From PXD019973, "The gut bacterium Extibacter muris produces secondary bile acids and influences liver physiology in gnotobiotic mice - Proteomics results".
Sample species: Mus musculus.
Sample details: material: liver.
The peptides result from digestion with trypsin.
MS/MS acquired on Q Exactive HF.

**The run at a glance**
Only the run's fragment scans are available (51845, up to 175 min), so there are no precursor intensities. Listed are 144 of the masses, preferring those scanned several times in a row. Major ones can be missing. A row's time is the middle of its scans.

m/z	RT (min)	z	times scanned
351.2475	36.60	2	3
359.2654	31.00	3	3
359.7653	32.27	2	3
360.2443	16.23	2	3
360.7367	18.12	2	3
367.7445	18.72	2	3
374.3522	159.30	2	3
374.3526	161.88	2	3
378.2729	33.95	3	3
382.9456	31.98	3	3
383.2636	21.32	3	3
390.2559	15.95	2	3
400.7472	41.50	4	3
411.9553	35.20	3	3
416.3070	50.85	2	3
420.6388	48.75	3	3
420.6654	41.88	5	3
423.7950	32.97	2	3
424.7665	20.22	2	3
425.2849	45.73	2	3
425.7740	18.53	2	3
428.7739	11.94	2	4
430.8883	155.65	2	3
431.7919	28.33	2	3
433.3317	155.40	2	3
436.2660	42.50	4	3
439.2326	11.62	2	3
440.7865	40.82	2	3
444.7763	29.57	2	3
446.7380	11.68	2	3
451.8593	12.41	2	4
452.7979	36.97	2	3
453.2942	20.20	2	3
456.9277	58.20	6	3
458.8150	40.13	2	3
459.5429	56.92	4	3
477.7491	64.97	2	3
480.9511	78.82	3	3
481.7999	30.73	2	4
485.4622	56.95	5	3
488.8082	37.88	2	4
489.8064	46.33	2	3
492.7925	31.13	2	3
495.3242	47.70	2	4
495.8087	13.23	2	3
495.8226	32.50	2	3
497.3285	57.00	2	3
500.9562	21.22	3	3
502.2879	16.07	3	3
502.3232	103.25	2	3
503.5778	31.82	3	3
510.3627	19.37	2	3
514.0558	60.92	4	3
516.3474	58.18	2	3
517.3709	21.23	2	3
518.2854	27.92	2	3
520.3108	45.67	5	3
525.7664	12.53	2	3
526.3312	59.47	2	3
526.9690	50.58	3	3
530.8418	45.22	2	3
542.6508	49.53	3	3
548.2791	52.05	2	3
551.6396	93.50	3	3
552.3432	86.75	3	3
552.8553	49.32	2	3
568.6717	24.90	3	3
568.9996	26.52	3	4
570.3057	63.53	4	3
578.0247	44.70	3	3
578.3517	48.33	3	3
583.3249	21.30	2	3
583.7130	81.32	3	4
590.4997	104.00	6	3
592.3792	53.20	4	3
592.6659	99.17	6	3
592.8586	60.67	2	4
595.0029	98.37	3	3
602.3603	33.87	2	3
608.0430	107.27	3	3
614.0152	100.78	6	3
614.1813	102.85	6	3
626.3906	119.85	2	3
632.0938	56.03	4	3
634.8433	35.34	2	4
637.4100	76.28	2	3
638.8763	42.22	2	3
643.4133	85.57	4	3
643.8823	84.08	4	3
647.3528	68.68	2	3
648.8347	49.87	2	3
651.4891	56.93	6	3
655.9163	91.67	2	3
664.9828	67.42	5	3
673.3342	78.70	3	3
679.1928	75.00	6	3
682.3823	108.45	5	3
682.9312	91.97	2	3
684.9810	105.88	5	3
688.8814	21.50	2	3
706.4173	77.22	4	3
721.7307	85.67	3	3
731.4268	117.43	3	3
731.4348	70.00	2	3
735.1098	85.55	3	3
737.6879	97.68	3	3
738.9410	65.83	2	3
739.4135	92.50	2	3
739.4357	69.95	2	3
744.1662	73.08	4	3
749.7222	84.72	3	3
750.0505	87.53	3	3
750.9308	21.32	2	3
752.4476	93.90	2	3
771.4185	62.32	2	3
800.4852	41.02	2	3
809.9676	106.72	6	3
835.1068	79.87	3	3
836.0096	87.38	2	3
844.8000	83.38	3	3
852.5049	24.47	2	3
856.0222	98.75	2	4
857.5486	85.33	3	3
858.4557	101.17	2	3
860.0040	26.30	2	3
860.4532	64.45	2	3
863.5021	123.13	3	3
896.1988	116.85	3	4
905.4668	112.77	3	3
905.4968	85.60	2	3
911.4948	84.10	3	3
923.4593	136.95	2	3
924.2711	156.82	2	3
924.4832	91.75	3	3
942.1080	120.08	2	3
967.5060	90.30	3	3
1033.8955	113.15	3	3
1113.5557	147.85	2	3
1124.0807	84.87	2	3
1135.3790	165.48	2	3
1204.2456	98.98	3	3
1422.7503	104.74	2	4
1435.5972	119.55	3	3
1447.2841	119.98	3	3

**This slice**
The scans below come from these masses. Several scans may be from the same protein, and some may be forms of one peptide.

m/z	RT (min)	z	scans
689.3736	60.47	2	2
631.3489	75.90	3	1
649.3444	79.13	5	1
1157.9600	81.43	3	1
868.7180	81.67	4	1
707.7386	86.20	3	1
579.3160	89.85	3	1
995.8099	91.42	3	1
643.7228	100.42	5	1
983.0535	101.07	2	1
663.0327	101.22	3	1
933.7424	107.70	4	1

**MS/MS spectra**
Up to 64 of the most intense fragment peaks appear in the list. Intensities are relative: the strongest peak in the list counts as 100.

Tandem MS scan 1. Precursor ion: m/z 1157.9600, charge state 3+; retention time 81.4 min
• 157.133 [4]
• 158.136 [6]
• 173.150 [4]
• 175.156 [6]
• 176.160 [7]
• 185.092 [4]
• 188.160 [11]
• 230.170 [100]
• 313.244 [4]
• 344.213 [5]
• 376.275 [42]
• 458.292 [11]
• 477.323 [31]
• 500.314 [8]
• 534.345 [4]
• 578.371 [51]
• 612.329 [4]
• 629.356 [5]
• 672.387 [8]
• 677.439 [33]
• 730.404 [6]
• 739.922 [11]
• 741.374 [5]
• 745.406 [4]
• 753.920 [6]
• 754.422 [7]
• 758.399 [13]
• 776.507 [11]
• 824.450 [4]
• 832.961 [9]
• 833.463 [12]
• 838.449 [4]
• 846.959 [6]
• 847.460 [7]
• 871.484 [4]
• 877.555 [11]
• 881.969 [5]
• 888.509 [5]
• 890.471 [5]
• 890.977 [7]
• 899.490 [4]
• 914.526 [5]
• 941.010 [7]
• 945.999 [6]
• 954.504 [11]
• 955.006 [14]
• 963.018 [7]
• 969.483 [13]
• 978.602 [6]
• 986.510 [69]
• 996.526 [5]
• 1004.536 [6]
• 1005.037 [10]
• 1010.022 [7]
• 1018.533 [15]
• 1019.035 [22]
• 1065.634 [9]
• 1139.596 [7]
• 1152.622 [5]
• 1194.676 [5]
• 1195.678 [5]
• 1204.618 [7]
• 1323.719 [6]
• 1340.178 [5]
Annotation: 376.275 = y1+ | 477.323 = y2+ | 578.371 = y3+ | 677.439 = y4+ | 776.507 = y5+ | 877.555 = y6+ | 978.602 = y7+ | 1065.634 = y8+ | 1194.676 = y9+ | 1323.719 = y10+ | 344.213 = b1+ | 500.314 = b2+ | 629.356 = b3+ | 758.399 = b4+ | 871.484 = b5+ | 986.510 = b6+ | 672.387 = b7++ | 753.920 = b8++ | 846.959 = b9++ | 890.471 = b10++ | 954.504 = b11++ | 1018.533 = b12++ | 1139.596 = b14++ | 612.329 = b3-NH3+ | 741.374 = b4-NH3+ | 969.483 = b6-NH3+ | 745.406 = b8-NH3++ | 838.449 = b9-NH3++ | 881.969 = b10-NH3++ | 945.999 = b11-NH3++ | 1010.022 = b12-NH3++ | 1340.178 = b18-NH3++ | 730.404 = a4+ | 230.170 = cleaved tag | 754.422 = b8++ M+1 | 847.460 = b9++ M+1 | 890.977 = b10++ M+1 | 955.006 = b11++ M+1 | 1019.035 = b12++ M+1 | 1195.678 = y9+ M+1
Candidates, best first:
1) (tmt)-NREELDK(tmt)YWSQQIEESTTVVTTK(tmt), probability 99%

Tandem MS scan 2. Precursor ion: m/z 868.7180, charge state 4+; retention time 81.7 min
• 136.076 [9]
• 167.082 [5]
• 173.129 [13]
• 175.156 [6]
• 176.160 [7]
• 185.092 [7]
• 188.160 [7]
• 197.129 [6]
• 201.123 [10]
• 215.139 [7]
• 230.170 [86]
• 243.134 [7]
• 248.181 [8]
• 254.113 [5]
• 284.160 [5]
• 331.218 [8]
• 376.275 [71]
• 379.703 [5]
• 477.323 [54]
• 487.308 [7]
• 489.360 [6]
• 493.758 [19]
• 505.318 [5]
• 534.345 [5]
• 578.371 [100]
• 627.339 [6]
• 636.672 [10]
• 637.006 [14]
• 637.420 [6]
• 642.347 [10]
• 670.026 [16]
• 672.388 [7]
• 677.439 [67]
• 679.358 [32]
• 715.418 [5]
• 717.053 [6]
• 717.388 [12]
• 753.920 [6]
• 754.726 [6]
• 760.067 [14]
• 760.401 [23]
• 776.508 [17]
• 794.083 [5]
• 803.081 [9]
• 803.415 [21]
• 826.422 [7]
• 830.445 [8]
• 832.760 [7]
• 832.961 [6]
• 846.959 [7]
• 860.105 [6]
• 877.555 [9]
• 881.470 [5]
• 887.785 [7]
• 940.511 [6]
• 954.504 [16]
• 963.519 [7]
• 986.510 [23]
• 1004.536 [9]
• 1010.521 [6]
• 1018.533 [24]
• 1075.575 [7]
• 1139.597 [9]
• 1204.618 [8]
Same neutral mass as scan 1, in a different charge state and at about the same time. Shared peaks include that scan's b12++, b14++, y1+, y2+, y3+, y4+, y5+ and y6+.
Annotation: 376.275 = y1+ | 477.323 = y2+ | 578.371 = y3+ | 677.439 = y4+ | 776.508 = y5+ | 877.555 = y6+ | 379.703 = b4++ | 986.510 = b6+ | 493.758 = b6++ | 672.388 = b7++ | 753.920 = b8++ | 846.959 = b9++ | 954.504 = b11++ | 636.672 = b11+++ | 1018.533 = b12++ | 679.358 = b12+++ | 717.053 = b13+++ | 1139.597 = b14++ | 760.067 = b14+++ | 803.081 = b15+++ | 881.470 = b10-H2O++ | 173.129 = internal-TV-CO | 201.123 = internal-TV | 215.139 = internal-EL-CO | 243.134 = internal-EL | 715.418 = internal-ELDK(tmt) | 136.076 = immonium Y | 230.170 = cleaved tag | 637.006 = b11+++ M+1 | 717.388 = b13+++ M+1 | 760.401 = b14+++ M+1 | 803.415 = b15+++ M+1
Candidates, best first:
1) (tmt)-NREELDK(tmt)YWSQQIEESTTVVTTK(tmt), probability 99%

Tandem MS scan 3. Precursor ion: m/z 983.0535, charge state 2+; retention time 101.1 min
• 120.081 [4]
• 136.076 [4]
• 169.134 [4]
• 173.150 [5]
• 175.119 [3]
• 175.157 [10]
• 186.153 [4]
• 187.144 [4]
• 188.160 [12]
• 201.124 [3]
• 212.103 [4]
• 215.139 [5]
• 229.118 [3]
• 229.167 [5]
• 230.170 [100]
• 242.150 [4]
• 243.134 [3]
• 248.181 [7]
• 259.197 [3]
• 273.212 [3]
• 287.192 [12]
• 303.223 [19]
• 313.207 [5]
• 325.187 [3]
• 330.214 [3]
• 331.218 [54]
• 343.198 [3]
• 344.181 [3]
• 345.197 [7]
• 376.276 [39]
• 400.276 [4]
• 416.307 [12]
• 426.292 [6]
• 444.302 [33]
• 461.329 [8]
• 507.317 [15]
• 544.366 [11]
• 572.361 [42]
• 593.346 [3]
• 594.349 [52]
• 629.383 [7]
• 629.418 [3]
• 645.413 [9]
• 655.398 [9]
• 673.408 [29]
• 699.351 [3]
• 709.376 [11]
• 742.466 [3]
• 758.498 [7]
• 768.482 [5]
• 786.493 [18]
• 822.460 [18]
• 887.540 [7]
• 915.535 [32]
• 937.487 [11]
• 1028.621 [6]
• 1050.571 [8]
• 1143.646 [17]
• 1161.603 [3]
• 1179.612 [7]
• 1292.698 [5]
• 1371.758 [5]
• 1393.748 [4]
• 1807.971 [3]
Annotation: 376.276 = y1+ | 507.317 = y2+ | 594.349 = y3+ | 709.376 = y4+ | 822.460 = y5+ | 937.487 = y6+ | 1050.571 = y7+ | 1179.612 = y8+ | 1292.698 = y9+ | 1393.748 = y10+ | 331.218 = b1+ | 444.302 = b2+ | 572.361 = b3+ | 673.408 = b4+ | 786.493 = b5+ | 915.535 = b6+ | 1028.621 = b7+ | 1143.646 = b8+ | 1371.758 = b10+ | 1161.603 = y8-H2O+ | 426.292 = b2-H2O+ | 655.398 = b4-H2O+ | 768.482 = b5-H2O+ | 303.223 = a1+ | 416.307 = a2+ | 544.366 = a3+ | 645.413 = a4+ | 758.498 = a5+ | 887.540 = a6+ | 187.144 = internal-TL-CO | 201.124 = internal-ID-CO | 215.139 = internal-TL | 229.118 = internal-ID | 242.150 = internal-LQ | 243.134 = internal-LE | 325.187 = internal-LQT-H2O | 343.198 = internal-LQT | 344.181 = internal-TLE | 230.170 = cleaved tag
Candidates, best first:
1) (tmt)-TLQTLEIDLDSMK(tmt), probability 99%

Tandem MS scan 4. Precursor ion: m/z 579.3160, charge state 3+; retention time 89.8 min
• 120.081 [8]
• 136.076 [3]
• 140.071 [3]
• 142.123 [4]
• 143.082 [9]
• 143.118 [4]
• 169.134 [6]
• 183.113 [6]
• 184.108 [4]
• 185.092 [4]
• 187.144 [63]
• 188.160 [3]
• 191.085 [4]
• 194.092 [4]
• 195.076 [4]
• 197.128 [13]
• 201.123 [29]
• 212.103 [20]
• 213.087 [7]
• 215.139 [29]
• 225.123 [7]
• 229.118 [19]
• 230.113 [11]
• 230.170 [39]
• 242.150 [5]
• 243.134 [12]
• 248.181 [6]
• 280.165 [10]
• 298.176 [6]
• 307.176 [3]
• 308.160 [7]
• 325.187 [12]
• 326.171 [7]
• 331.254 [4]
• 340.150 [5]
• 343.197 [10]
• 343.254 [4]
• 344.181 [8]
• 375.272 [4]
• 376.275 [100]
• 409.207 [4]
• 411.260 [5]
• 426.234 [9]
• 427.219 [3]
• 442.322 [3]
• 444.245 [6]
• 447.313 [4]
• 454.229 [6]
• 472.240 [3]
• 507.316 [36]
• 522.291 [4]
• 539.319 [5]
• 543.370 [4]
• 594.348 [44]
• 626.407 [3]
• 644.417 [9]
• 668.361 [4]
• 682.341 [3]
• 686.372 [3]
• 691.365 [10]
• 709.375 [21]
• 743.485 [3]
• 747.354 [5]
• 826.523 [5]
Relative to scan 3, the neutral mass is about 229.17 Da lighter. Shared peaks include scan 3's y1+, y2+, y3+ and y4+. Shifted by that mass: that scan's b2+ to 215.139, b3+ to 343.197, b4+ to 444.245, b6+ to 686.372.
Annotation: 376.275 = y1+ | 507.316 = y2+ | 594.348 = y3+ | 709.375 = y4+ | 215.139 = b2+ | 343.197 = b3+ | 444.245 = b4+ | 686.372 = b6+ | 691.365 = y4-H2O+ | 197.128 = b2-H2O+ | 325.187 = b3-H2O+ | 326.171 = b3-NH3+ | 426.234 = b4-H2O+ | 427.219 = b4-NH3+ | 539.319 = b5-H2O+ | 668.361 = b6-H2O+ | 187.144 = a2+ | 201.123 = internal-ID-CO | 212.103 = internal-QT-H2O | 225.123 = internal-LE-H2O | 229.118 = internal-ID | 230.113 = internal-QT | 242.150 = internal-LQ | 243.134 = internal-LE | 344.181 = internal-TLE | 472.240 = internal-QTLE | 230.170 = cleaved tag
Candidates, best first:
1) TLQTLEIDLDSMK(tmt), probability 99%

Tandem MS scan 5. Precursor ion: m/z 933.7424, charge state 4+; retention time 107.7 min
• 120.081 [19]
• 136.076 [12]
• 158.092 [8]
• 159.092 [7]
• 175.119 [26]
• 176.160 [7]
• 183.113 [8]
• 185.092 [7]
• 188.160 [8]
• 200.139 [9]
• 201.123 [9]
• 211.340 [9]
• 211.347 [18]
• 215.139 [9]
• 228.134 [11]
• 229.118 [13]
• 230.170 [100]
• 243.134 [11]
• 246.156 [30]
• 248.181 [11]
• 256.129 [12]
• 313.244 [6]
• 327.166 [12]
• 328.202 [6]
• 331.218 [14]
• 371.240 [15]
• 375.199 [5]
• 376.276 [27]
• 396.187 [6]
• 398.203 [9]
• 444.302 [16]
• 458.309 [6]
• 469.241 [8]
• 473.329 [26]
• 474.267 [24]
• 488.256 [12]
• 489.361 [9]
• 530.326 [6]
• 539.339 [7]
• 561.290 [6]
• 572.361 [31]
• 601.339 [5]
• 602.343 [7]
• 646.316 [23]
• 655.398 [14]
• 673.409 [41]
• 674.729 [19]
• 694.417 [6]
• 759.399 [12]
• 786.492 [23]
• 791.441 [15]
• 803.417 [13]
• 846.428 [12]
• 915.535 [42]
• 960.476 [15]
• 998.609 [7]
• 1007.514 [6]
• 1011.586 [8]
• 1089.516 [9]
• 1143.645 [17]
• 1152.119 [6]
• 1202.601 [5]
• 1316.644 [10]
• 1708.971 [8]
Compared with scan 3, the neutral mass is about 1766.85 Da heavier. The peaks in common include scan 3's b1+, b2+, b3+, b4+, b5+, b6+ and b8+.
Annotation: 175.119 = y1+ | 246.156 = y2+ | 375.199 = y3+ | 474.267 = y4+ | 646.316 = y6+ | 759.399 = y7+ | 846.428 = y8+ | 960.476 = y9+ | 1089.516 = y10+ | 1202.601 = y11+ | 1316.644 = y12+ | 331.218 = b1+ | 444.302 = b2+ | 572.361 = b3+ | 673.409 = b4+ | 786.492 = b5+ | 915.535 = b6+ | 1143.645 = b8+ | 1152.119 = b16++ | 158.092 = y1-NH3+ | 655.398 = b4-H2O+ | 1011.586 = b7-NH3+ | 183.113 = internal-SL-H2O | 200.139 = internal-NI-CO | 201.123 = internal-SL | 215.139 = internal-TL | 228.134 = internal-NI | 229.118 = internal-ID | 243.134 = internal-LE | 230.170 = cleaved tag
Candidates, best first:
1) (tmt)-TLQTLEIDLDSMK(tmt)NQNINLENSLGDVEAR, probability 99%

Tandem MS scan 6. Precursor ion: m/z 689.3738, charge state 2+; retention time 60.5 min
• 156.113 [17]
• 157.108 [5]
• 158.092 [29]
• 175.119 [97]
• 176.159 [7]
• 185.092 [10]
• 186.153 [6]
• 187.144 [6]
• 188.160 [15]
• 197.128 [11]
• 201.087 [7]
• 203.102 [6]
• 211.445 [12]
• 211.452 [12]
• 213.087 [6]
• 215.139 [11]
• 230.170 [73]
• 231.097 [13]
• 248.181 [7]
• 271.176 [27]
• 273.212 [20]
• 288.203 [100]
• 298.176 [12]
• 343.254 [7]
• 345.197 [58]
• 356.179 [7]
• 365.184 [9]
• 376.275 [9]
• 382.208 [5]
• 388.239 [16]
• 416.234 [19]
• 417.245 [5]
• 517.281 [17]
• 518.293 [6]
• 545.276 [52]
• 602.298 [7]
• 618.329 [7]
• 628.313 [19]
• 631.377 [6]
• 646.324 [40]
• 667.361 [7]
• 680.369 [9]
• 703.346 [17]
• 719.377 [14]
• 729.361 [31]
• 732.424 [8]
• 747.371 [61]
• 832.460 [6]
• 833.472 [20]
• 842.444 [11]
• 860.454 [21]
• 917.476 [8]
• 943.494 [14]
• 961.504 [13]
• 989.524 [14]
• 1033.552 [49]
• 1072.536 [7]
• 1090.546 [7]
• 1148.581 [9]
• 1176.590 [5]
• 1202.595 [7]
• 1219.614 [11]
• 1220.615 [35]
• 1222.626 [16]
Annotation: 175.119 = y1+ | 288.203 = y2+ | 417.245 = y3+ | 518.293 = y4+ | 631.377 = y5+ | 732.424 = y6+ | 833.472 = y7+ | 1033.552 = y9+ | 517.281 = y9++ | 345.197 = b1+ | 416.234 = b2+ | 545.276 = b3+ | 646.324 = b4+ | 747.371 = b5+ | 860.454 = b6+ | 961.504 = b7+ | 1090.546 = b8+ | 157.108 = y1-H2O+ | 158.092 = y1-NH3+ | 271.176 = y2-NH3+ | 628.313 = b4-H2O+ | 729.361 = b5-H2O+ | 842.444 = b6-H2O+ | 943.494 = b7-H2O+ | 1072.536 = b8-H2O+ | 388.239 = a2+ | 618.329 = a4+ | 719.377 = a5+ | 832.460 = a6+ | 680.369 = parent-H2O++ | 185.092 = internal-TT-H2O | 187.144 = internal-TL-CO | 197.128 = internal-TL-H2O | 201.087 = internal-AE | 203.102 = internal-TT | 213.087 = internal-ET-H2O | 215.139 = internal-TL | 231.097 = internal-ET | 230.170 = cleaved tag
Candidates, best first:
1) (tmt)-DAETTLTELR, probability 99%

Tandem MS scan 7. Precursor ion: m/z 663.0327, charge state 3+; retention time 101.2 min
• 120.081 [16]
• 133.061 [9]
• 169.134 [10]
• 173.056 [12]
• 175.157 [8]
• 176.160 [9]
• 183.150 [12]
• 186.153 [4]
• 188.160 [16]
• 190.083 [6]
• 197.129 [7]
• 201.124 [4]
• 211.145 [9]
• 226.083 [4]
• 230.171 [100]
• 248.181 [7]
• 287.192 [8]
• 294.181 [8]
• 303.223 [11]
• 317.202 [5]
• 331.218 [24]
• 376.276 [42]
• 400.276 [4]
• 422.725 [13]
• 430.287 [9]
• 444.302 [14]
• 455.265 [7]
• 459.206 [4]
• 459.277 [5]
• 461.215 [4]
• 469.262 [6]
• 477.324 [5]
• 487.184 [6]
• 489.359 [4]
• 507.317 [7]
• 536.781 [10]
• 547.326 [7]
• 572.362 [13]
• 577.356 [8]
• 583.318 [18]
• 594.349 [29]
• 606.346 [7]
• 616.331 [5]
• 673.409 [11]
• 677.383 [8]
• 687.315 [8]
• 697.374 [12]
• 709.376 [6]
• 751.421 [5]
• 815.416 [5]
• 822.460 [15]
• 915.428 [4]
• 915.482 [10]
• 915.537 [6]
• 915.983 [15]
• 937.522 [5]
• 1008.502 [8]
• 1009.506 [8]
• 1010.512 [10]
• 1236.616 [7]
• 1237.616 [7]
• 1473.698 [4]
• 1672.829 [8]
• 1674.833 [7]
Compared with scan 3, this peptide measures about 21.98 Da heavier. Recurring here: scan 3's b3+, b4+, b6+, y1+, y2+, y3+, y4+ and y5+.
Annotation: 376.276 = y1+ | 507.317 = y2+ | 594.349 = y3+ | 709.376 = y4+ | 822.460 = y5+ | 536.781 = y7++ | 331.218 = b1+ | 444.302 = b2+ | 572.362 = b3+ | 673.409 = b4+ | 915.537 = b6+ | 303.223 = a1+ | 230.171 = cleaved tag
Candidates, best first:
1) (tmt)-TLQTLEIDLDSMK(tmt) with a sodium ion in place of a proton (+21.982 Da) (unlocalised), probability 90%

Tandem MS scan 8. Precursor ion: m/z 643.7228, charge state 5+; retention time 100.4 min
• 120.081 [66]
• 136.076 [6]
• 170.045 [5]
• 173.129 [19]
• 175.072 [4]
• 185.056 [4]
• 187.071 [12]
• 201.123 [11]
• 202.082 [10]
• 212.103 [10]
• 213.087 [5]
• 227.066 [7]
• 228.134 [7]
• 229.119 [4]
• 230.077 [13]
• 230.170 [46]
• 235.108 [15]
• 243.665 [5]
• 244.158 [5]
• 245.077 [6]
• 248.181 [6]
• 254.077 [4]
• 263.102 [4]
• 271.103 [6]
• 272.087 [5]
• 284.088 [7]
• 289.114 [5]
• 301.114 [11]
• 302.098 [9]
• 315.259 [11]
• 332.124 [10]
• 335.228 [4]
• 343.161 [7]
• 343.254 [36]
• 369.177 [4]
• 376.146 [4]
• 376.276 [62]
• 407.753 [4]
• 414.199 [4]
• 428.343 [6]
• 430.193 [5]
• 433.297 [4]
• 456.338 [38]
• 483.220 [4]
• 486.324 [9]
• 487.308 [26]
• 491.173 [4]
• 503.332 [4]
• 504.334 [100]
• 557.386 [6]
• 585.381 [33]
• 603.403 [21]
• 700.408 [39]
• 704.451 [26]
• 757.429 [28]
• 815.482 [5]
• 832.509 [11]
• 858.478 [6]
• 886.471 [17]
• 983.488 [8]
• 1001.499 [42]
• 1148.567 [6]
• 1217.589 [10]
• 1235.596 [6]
Annotation: 376.276 = y1+ | 504.334 = y2+ | 603.403 = y3+ | 704.451 = y4+ | 832.509 = y5+ | 343.254 = b1+ | 456.338 = b2+ | 585.381 = b3+ | 700.408 = b4+ | 757.429 = b5+ | 886.471 = b6+ | 1001.499 = b7+ | 1148.567 = b8+ | 1235.596 = b9+ | 486.324 = y2-H2O+ | 487.308 = y2-NH3+ | 244.158 = y2-NH3++ | 815.482 = y5-NH3+ | 407.753 = y5-H2O++ | 983.488 = b7-H2O+ | 1217.589 = b9-H2O+ | 315.259 = a1+ | 428.343 = a2+ | 557.386 = a3+ | 858.478 = a6+ | 173.129 = internal-SL-CO | 175.072 = internal-SS | 187.071 = internal-GE | 201.123 = internal-SL | 202.082 = internal-SN | 227.066 = internal-ED-H2O | 228.134 = internal-LN | 229.119 = internal-LD | 230.077 = internal-ND | 235.108 = internal-FS | 245.077 = internal-ED | 263.102 = internal-DF | 271.103 = internal-SSN-H2O | 284.088 = internal-EDG-H2O | 289.114 = internal-SSN | 301.114 = internal-NDA | 302.098 = internal-EDG | 343.161 = internal-LND | 376.146 = internal-SSNS | 414.199 = internal-LNDA | 430.193 = internal-SLND | 120.081 = immonium F | 230.170 = cleaved tag
Candidates, best first:
1) (tmt)-LLEDGEDFSLNDALDSSNSMQTVQK(tmt), probability 99%

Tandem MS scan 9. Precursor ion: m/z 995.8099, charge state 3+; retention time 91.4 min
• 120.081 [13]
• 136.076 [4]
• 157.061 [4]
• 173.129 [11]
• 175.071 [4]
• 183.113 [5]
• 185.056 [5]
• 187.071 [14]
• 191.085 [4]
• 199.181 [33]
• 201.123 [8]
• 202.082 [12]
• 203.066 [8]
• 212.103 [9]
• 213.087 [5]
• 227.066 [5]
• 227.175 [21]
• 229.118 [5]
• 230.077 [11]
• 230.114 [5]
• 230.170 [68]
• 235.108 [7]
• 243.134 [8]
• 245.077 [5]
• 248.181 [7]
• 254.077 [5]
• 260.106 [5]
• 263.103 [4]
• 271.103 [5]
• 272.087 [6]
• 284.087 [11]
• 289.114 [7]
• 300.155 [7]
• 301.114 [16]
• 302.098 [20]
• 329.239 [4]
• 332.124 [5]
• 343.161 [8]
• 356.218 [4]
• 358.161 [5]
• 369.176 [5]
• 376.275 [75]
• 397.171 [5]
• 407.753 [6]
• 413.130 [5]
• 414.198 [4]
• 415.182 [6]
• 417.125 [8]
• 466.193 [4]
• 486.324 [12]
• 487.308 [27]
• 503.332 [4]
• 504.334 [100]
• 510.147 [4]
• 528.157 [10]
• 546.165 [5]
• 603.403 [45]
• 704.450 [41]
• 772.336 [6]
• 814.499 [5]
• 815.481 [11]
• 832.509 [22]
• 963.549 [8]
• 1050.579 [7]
Relative to scan 8, this peptide measures about 229.17 Da lighter. Recurring here: that scan's y1+, y2+, y3+, y4+ and y5+. Shifted by that mass: that scan's b2+ to 227.175, b3+ to 356.218, b7+ to 772.336.
Annotation: 376.275 = y1+ | 504.334 = y2+ | 603.403 = y3+ | 704.450 = y4+ | 832.509 = y5+ | 963.549 = y6+ | 1050.579 = y7+ | 227.175 = b2+ | 356.218 = b3+ | 772.336 = b7+ | 486.324 = y2-H2O+ | 487.308 = y2-NH3+ | 814.499 = y5-H2O+ | 815.481 = y5-NH3+ | 407.753 = y5-H2O++ | 199.181 = a2+ | 157.061 = internal-SS-H2O | 173.129 = internal-SL-CO | 175.071 = internal-SS | 183.113 = internal-SL-H2O | 185.056 = internal-DS-H2O | 187.071 = internal-GE | 201.123 = internal-SL | 202.082 = internal-SN | 203.066 = internal-DS | 212.103 = internal-QT-H2O | 227.066 = internal-ED-H2O | 229.118 = internal-LD | 230.077 = internal-ND | 230.114 = internal-QT | 235.108 = internal-FS | 243.134 = internal-LE | 245.077 = internal-ED | 260.106 = internal-MQ | 263.103 = internal-DF | 271.103 = internal-SSN-H2O | 284.087 = internal-EDG-H2O | 289.114 = internal-SSN | 300.155 = internal-DAL | 301.114 = internal-NDA | 302.098 = internal-EDG | 343.161 = internal-LND | 358.161 = internal-LED | 414.198 = internal-LNDA | 415.182 = internal-LEDG | 417.125 = internal-DGED | 120.081 = immonium F | 230.170 = cleaved tag
Candidates, best first:
1) LLEDGEDFSLNDALDSSNSMQTVQK(tmt), probability 90%

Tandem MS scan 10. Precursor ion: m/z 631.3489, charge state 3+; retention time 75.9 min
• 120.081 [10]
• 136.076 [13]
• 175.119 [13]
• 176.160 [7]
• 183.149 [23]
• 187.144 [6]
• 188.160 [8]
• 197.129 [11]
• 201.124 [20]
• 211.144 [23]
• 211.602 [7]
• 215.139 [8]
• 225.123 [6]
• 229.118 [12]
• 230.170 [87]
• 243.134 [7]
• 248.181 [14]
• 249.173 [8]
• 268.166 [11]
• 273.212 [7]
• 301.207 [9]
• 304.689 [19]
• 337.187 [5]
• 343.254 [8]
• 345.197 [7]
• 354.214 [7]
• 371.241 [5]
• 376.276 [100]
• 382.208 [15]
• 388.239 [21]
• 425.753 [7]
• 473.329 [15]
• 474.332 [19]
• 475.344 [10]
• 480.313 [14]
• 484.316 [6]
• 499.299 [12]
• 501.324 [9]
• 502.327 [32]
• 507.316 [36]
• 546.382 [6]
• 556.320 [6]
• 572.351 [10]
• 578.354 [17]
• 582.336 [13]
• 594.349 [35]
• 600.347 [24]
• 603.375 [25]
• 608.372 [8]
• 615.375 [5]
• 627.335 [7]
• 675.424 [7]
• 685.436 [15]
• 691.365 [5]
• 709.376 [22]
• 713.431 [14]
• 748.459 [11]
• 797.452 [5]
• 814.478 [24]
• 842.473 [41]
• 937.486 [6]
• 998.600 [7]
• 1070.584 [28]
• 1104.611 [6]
Against scan 3, this peptide measures about 73.07 Da lighter. Shared peaks include that scan's y1+, y2+, y3+, y4+ and y6+. Moved by the same mass: that scan's b2+ to 371.241 (b3+ here), b3+ to 499.299 (b4+ here), b4+ to 600.347 (b5+ here), b5+ to 713.431 (b6+ here), b6+ to 842.473 (b7+ here).
Annotation: 376.276 = y1+ | 507.316 = y2+ | 594.349 = y3+ | 709.376 = y4+ | 937.486 = y6+ | 371.241 = b3+ | 499.299 = b4+ | 600.347 = b5+ | 713.431 = b6+ | 842.473 = b7+ | 1070.584 = b9+ | 691.365 = y4-H2O+ | 354.214 = b3-NH3+ | 582.336 = b5-H2O+ | 572.351 = a5+ | 685.436 = a6+ | 814.478 = a7+ | 230.170 = cleaved tag
Candidates, best first:
1) RTLQTLEIDLDSMK(tmt), probability 99%

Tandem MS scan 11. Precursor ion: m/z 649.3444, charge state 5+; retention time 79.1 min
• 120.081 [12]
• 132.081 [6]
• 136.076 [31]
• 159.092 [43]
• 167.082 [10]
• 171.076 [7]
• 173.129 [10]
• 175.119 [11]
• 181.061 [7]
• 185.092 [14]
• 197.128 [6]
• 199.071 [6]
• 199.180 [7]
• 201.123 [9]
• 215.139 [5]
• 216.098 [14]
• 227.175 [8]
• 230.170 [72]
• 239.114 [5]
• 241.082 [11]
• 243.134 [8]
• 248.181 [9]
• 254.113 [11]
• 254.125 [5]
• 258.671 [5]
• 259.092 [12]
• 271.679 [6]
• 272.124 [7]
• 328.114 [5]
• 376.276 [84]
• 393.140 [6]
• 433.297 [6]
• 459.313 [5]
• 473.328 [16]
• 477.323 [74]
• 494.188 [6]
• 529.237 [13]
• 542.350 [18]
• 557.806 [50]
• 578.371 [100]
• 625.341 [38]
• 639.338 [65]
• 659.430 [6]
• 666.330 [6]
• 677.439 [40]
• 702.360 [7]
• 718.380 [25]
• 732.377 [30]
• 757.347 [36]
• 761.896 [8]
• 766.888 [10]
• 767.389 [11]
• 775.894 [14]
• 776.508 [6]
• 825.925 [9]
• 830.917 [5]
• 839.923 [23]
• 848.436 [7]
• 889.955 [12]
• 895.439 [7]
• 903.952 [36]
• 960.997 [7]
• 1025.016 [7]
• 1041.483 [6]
Compared with scan 2, this peptide measures about 229.16 Da lighter. The peaks in common include that scan's y1+, y2+, y3+, y4+ and y5+. Shifted by that mass, divided by the ion's charge: scan 2's b6+ to 757.347, b7++ to 557.806, b8++ to 639.338, b9++ to 732.377, b11++ to 839.923.
Annotation: 376.276 = y1+ | 477.323 = y2+ | 578.371 = y3+ | 677.439 = y4+ | 776.508 = y5+ | 529.237 = b4+ | 757.347 = b6+ | 557.806 = b7++ | 639.338 = b8++ | 732.377 = b9++ | 775.894 = b10++ | 839.923 = b11++ | 903.952 = b12++ | 1025.016 = b14++ | 459.313 = y2-H2O+ | 659.430 = y4-H2O+ | 254.125 = b2-NH3+ | 766.888 = b10-H2O++ | 830.917 = b11-H2O++ | 895.439 = b12-NH3++ | 173.129 = internal-TV-CO | 201.123 = internal-TV | 215.139 = internal-EL-CO | 216.098 = internal-SQ | 241.082 = internal-EE-H2O | 243.134 = internal-EL | 259.092 = internal-EE | 136.076 = immonium Y | 159.092 = immonium W | 230.170 = cleaved tag | 767.389 = b10-H2O++ M+1
Candidates, best first:
1) NREELDK(tmt)YWSQQIEESTTVVTTK(tmt), probability 99%

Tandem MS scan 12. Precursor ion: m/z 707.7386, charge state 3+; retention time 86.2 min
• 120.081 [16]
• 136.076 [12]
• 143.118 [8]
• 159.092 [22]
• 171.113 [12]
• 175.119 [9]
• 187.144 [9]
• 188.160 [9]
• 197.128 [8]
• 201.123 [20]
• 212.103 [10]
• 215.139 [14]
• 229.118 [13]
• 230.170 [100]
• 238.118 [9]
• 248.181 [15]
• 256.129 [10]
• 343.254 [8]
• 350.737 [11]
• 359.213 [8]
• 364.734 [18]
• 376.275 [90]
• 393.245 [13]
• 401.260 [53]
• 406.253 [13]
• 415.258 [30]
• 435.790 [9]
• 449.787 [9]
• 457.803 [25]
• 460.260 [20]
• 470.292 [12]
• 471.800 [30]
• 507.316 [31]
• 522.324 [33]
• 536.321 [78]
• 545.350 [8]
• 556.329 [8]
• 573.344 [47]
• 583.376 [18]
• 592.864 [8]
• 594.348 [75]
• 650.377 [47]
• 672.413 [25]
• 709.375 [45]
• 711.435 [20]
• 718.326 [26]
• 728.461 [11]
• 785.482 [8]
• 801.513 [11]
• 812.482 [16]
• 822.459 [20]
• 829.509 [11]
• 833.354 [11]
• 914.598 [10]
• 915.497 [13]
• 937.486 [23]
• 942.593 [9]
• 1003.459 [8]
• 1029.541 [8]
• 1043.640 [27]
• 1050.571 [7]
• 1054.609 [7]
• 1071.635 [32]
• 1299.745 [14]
Against scan 10, this peptide measures about 229.17 Da heavier. Recurring here: scan 10's y1+, y2+, y3+, y4+ and y6+. Shifted by that mass: that scan's b4+ to 728.461, b5+ to 829.509, b6+ to 942.593, b7+ to 1071.635, b9+ to 1299.745.
Annotation: 376.275 = y1+ | 507.316 = y2+ | 594.348 = y3+ | 709.375 = y4+ | 822.459 = y5+ | 937.486 = y6+ | 1050.571 = y7+ | 728.461 = b4+ | 364.734 = b4++ | 829.509 = b5+ | 415.258 = b5++ | 942.593 = b6+ | 471.800 = b6++ | 1071.635 = b7+ | 536.321 = b7++ | 592.864 = b8++ | 1299.745 = b9+ | 650.377 = b9++ | 470.292 = b2-NH3+ | 583.376 = b3-NH3+ | 711.435 = b4-NH3+ | 812.482 = b5-NH3+ | 406.253 = b5-H2O++ | 1054.609 = b7-NH3+ | 801.513 = a5+ | 914.598 = a6+ | 1043.640 = a7+ | 187.144 = internal-TL-CO | 197.128 = internal-TL-H2O | 201.123 = internal-ID-CO | 215.139 = internal-TL | 229.118 = internal-ID | 230.170 = cleaved tag
Candidates, best first:
1) (tmt)-RTLQTLEIDLDSMK(tmt), probability 99%

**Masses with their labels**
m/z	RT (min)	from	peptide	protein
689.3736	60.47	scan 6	(tmt)-DAETTLTELR	Krt18 (or a close relative)
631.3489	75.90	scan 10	RTLQTLEIDLDSMK(tmt)	Krt18 (or a close relative)
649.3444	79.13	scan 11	NREELDK(tmt)YWSQQIEESTTVVTTK(tmt)	Krt18 (or a close relative)
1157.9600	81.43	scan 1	(tmt)-NREELDK(tmt)YWSQQIEESTTVVTTK(tmt)	Krt18 (or a close relative)
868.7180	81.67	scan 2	(tmt)-NREELDK(tmt)YWSQQIEESTTVVTTK(tmt)	Krt18 (or a close relative)
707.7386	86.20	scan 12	(tmt)-RTLQTLEIDLDSMK(tmt)	Krt18 (or a close relative)
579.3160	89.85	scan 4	TLQTLEIDLDSMK(tmt)	Krt18 (or a close relative)
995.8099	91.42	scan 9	LLEDGEDFSLNDALDSSNSMQTVQK(tmt)	Krt18 (or a close relative)
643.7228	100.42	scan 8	(tmt)-LLEDGEDFSLNDALDSSNSMQTVQK(tmt)	Krt18 (or a close relative)
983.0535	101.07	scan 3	(tmt)-TLQTLEIDLDSMK(tmt)	Krt18 (or a close relative)
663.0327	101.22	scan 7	(tmt)-TLQTLEIDLDSMK(tmt) with a sodium ion in place of a proton (+21.982 Da) (unlocalised)	Krt18 (or a close relative)
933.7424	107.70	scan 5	(tmt)-TLQTLEIDLDSMK(tmt)NQNINLENSLGDVEAR	Krt18 (or a close relative)

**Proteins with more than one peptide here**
- Scans 1, 2, 3, 4, 5, 6, 7, 8, 9, 10, 11 and 12: 6 peptides of Keratin, type I cytoskeletal 18 (Krt18, P05784). These scans cover residues 256-278, 284-323 and 376-400 of its 423 residues.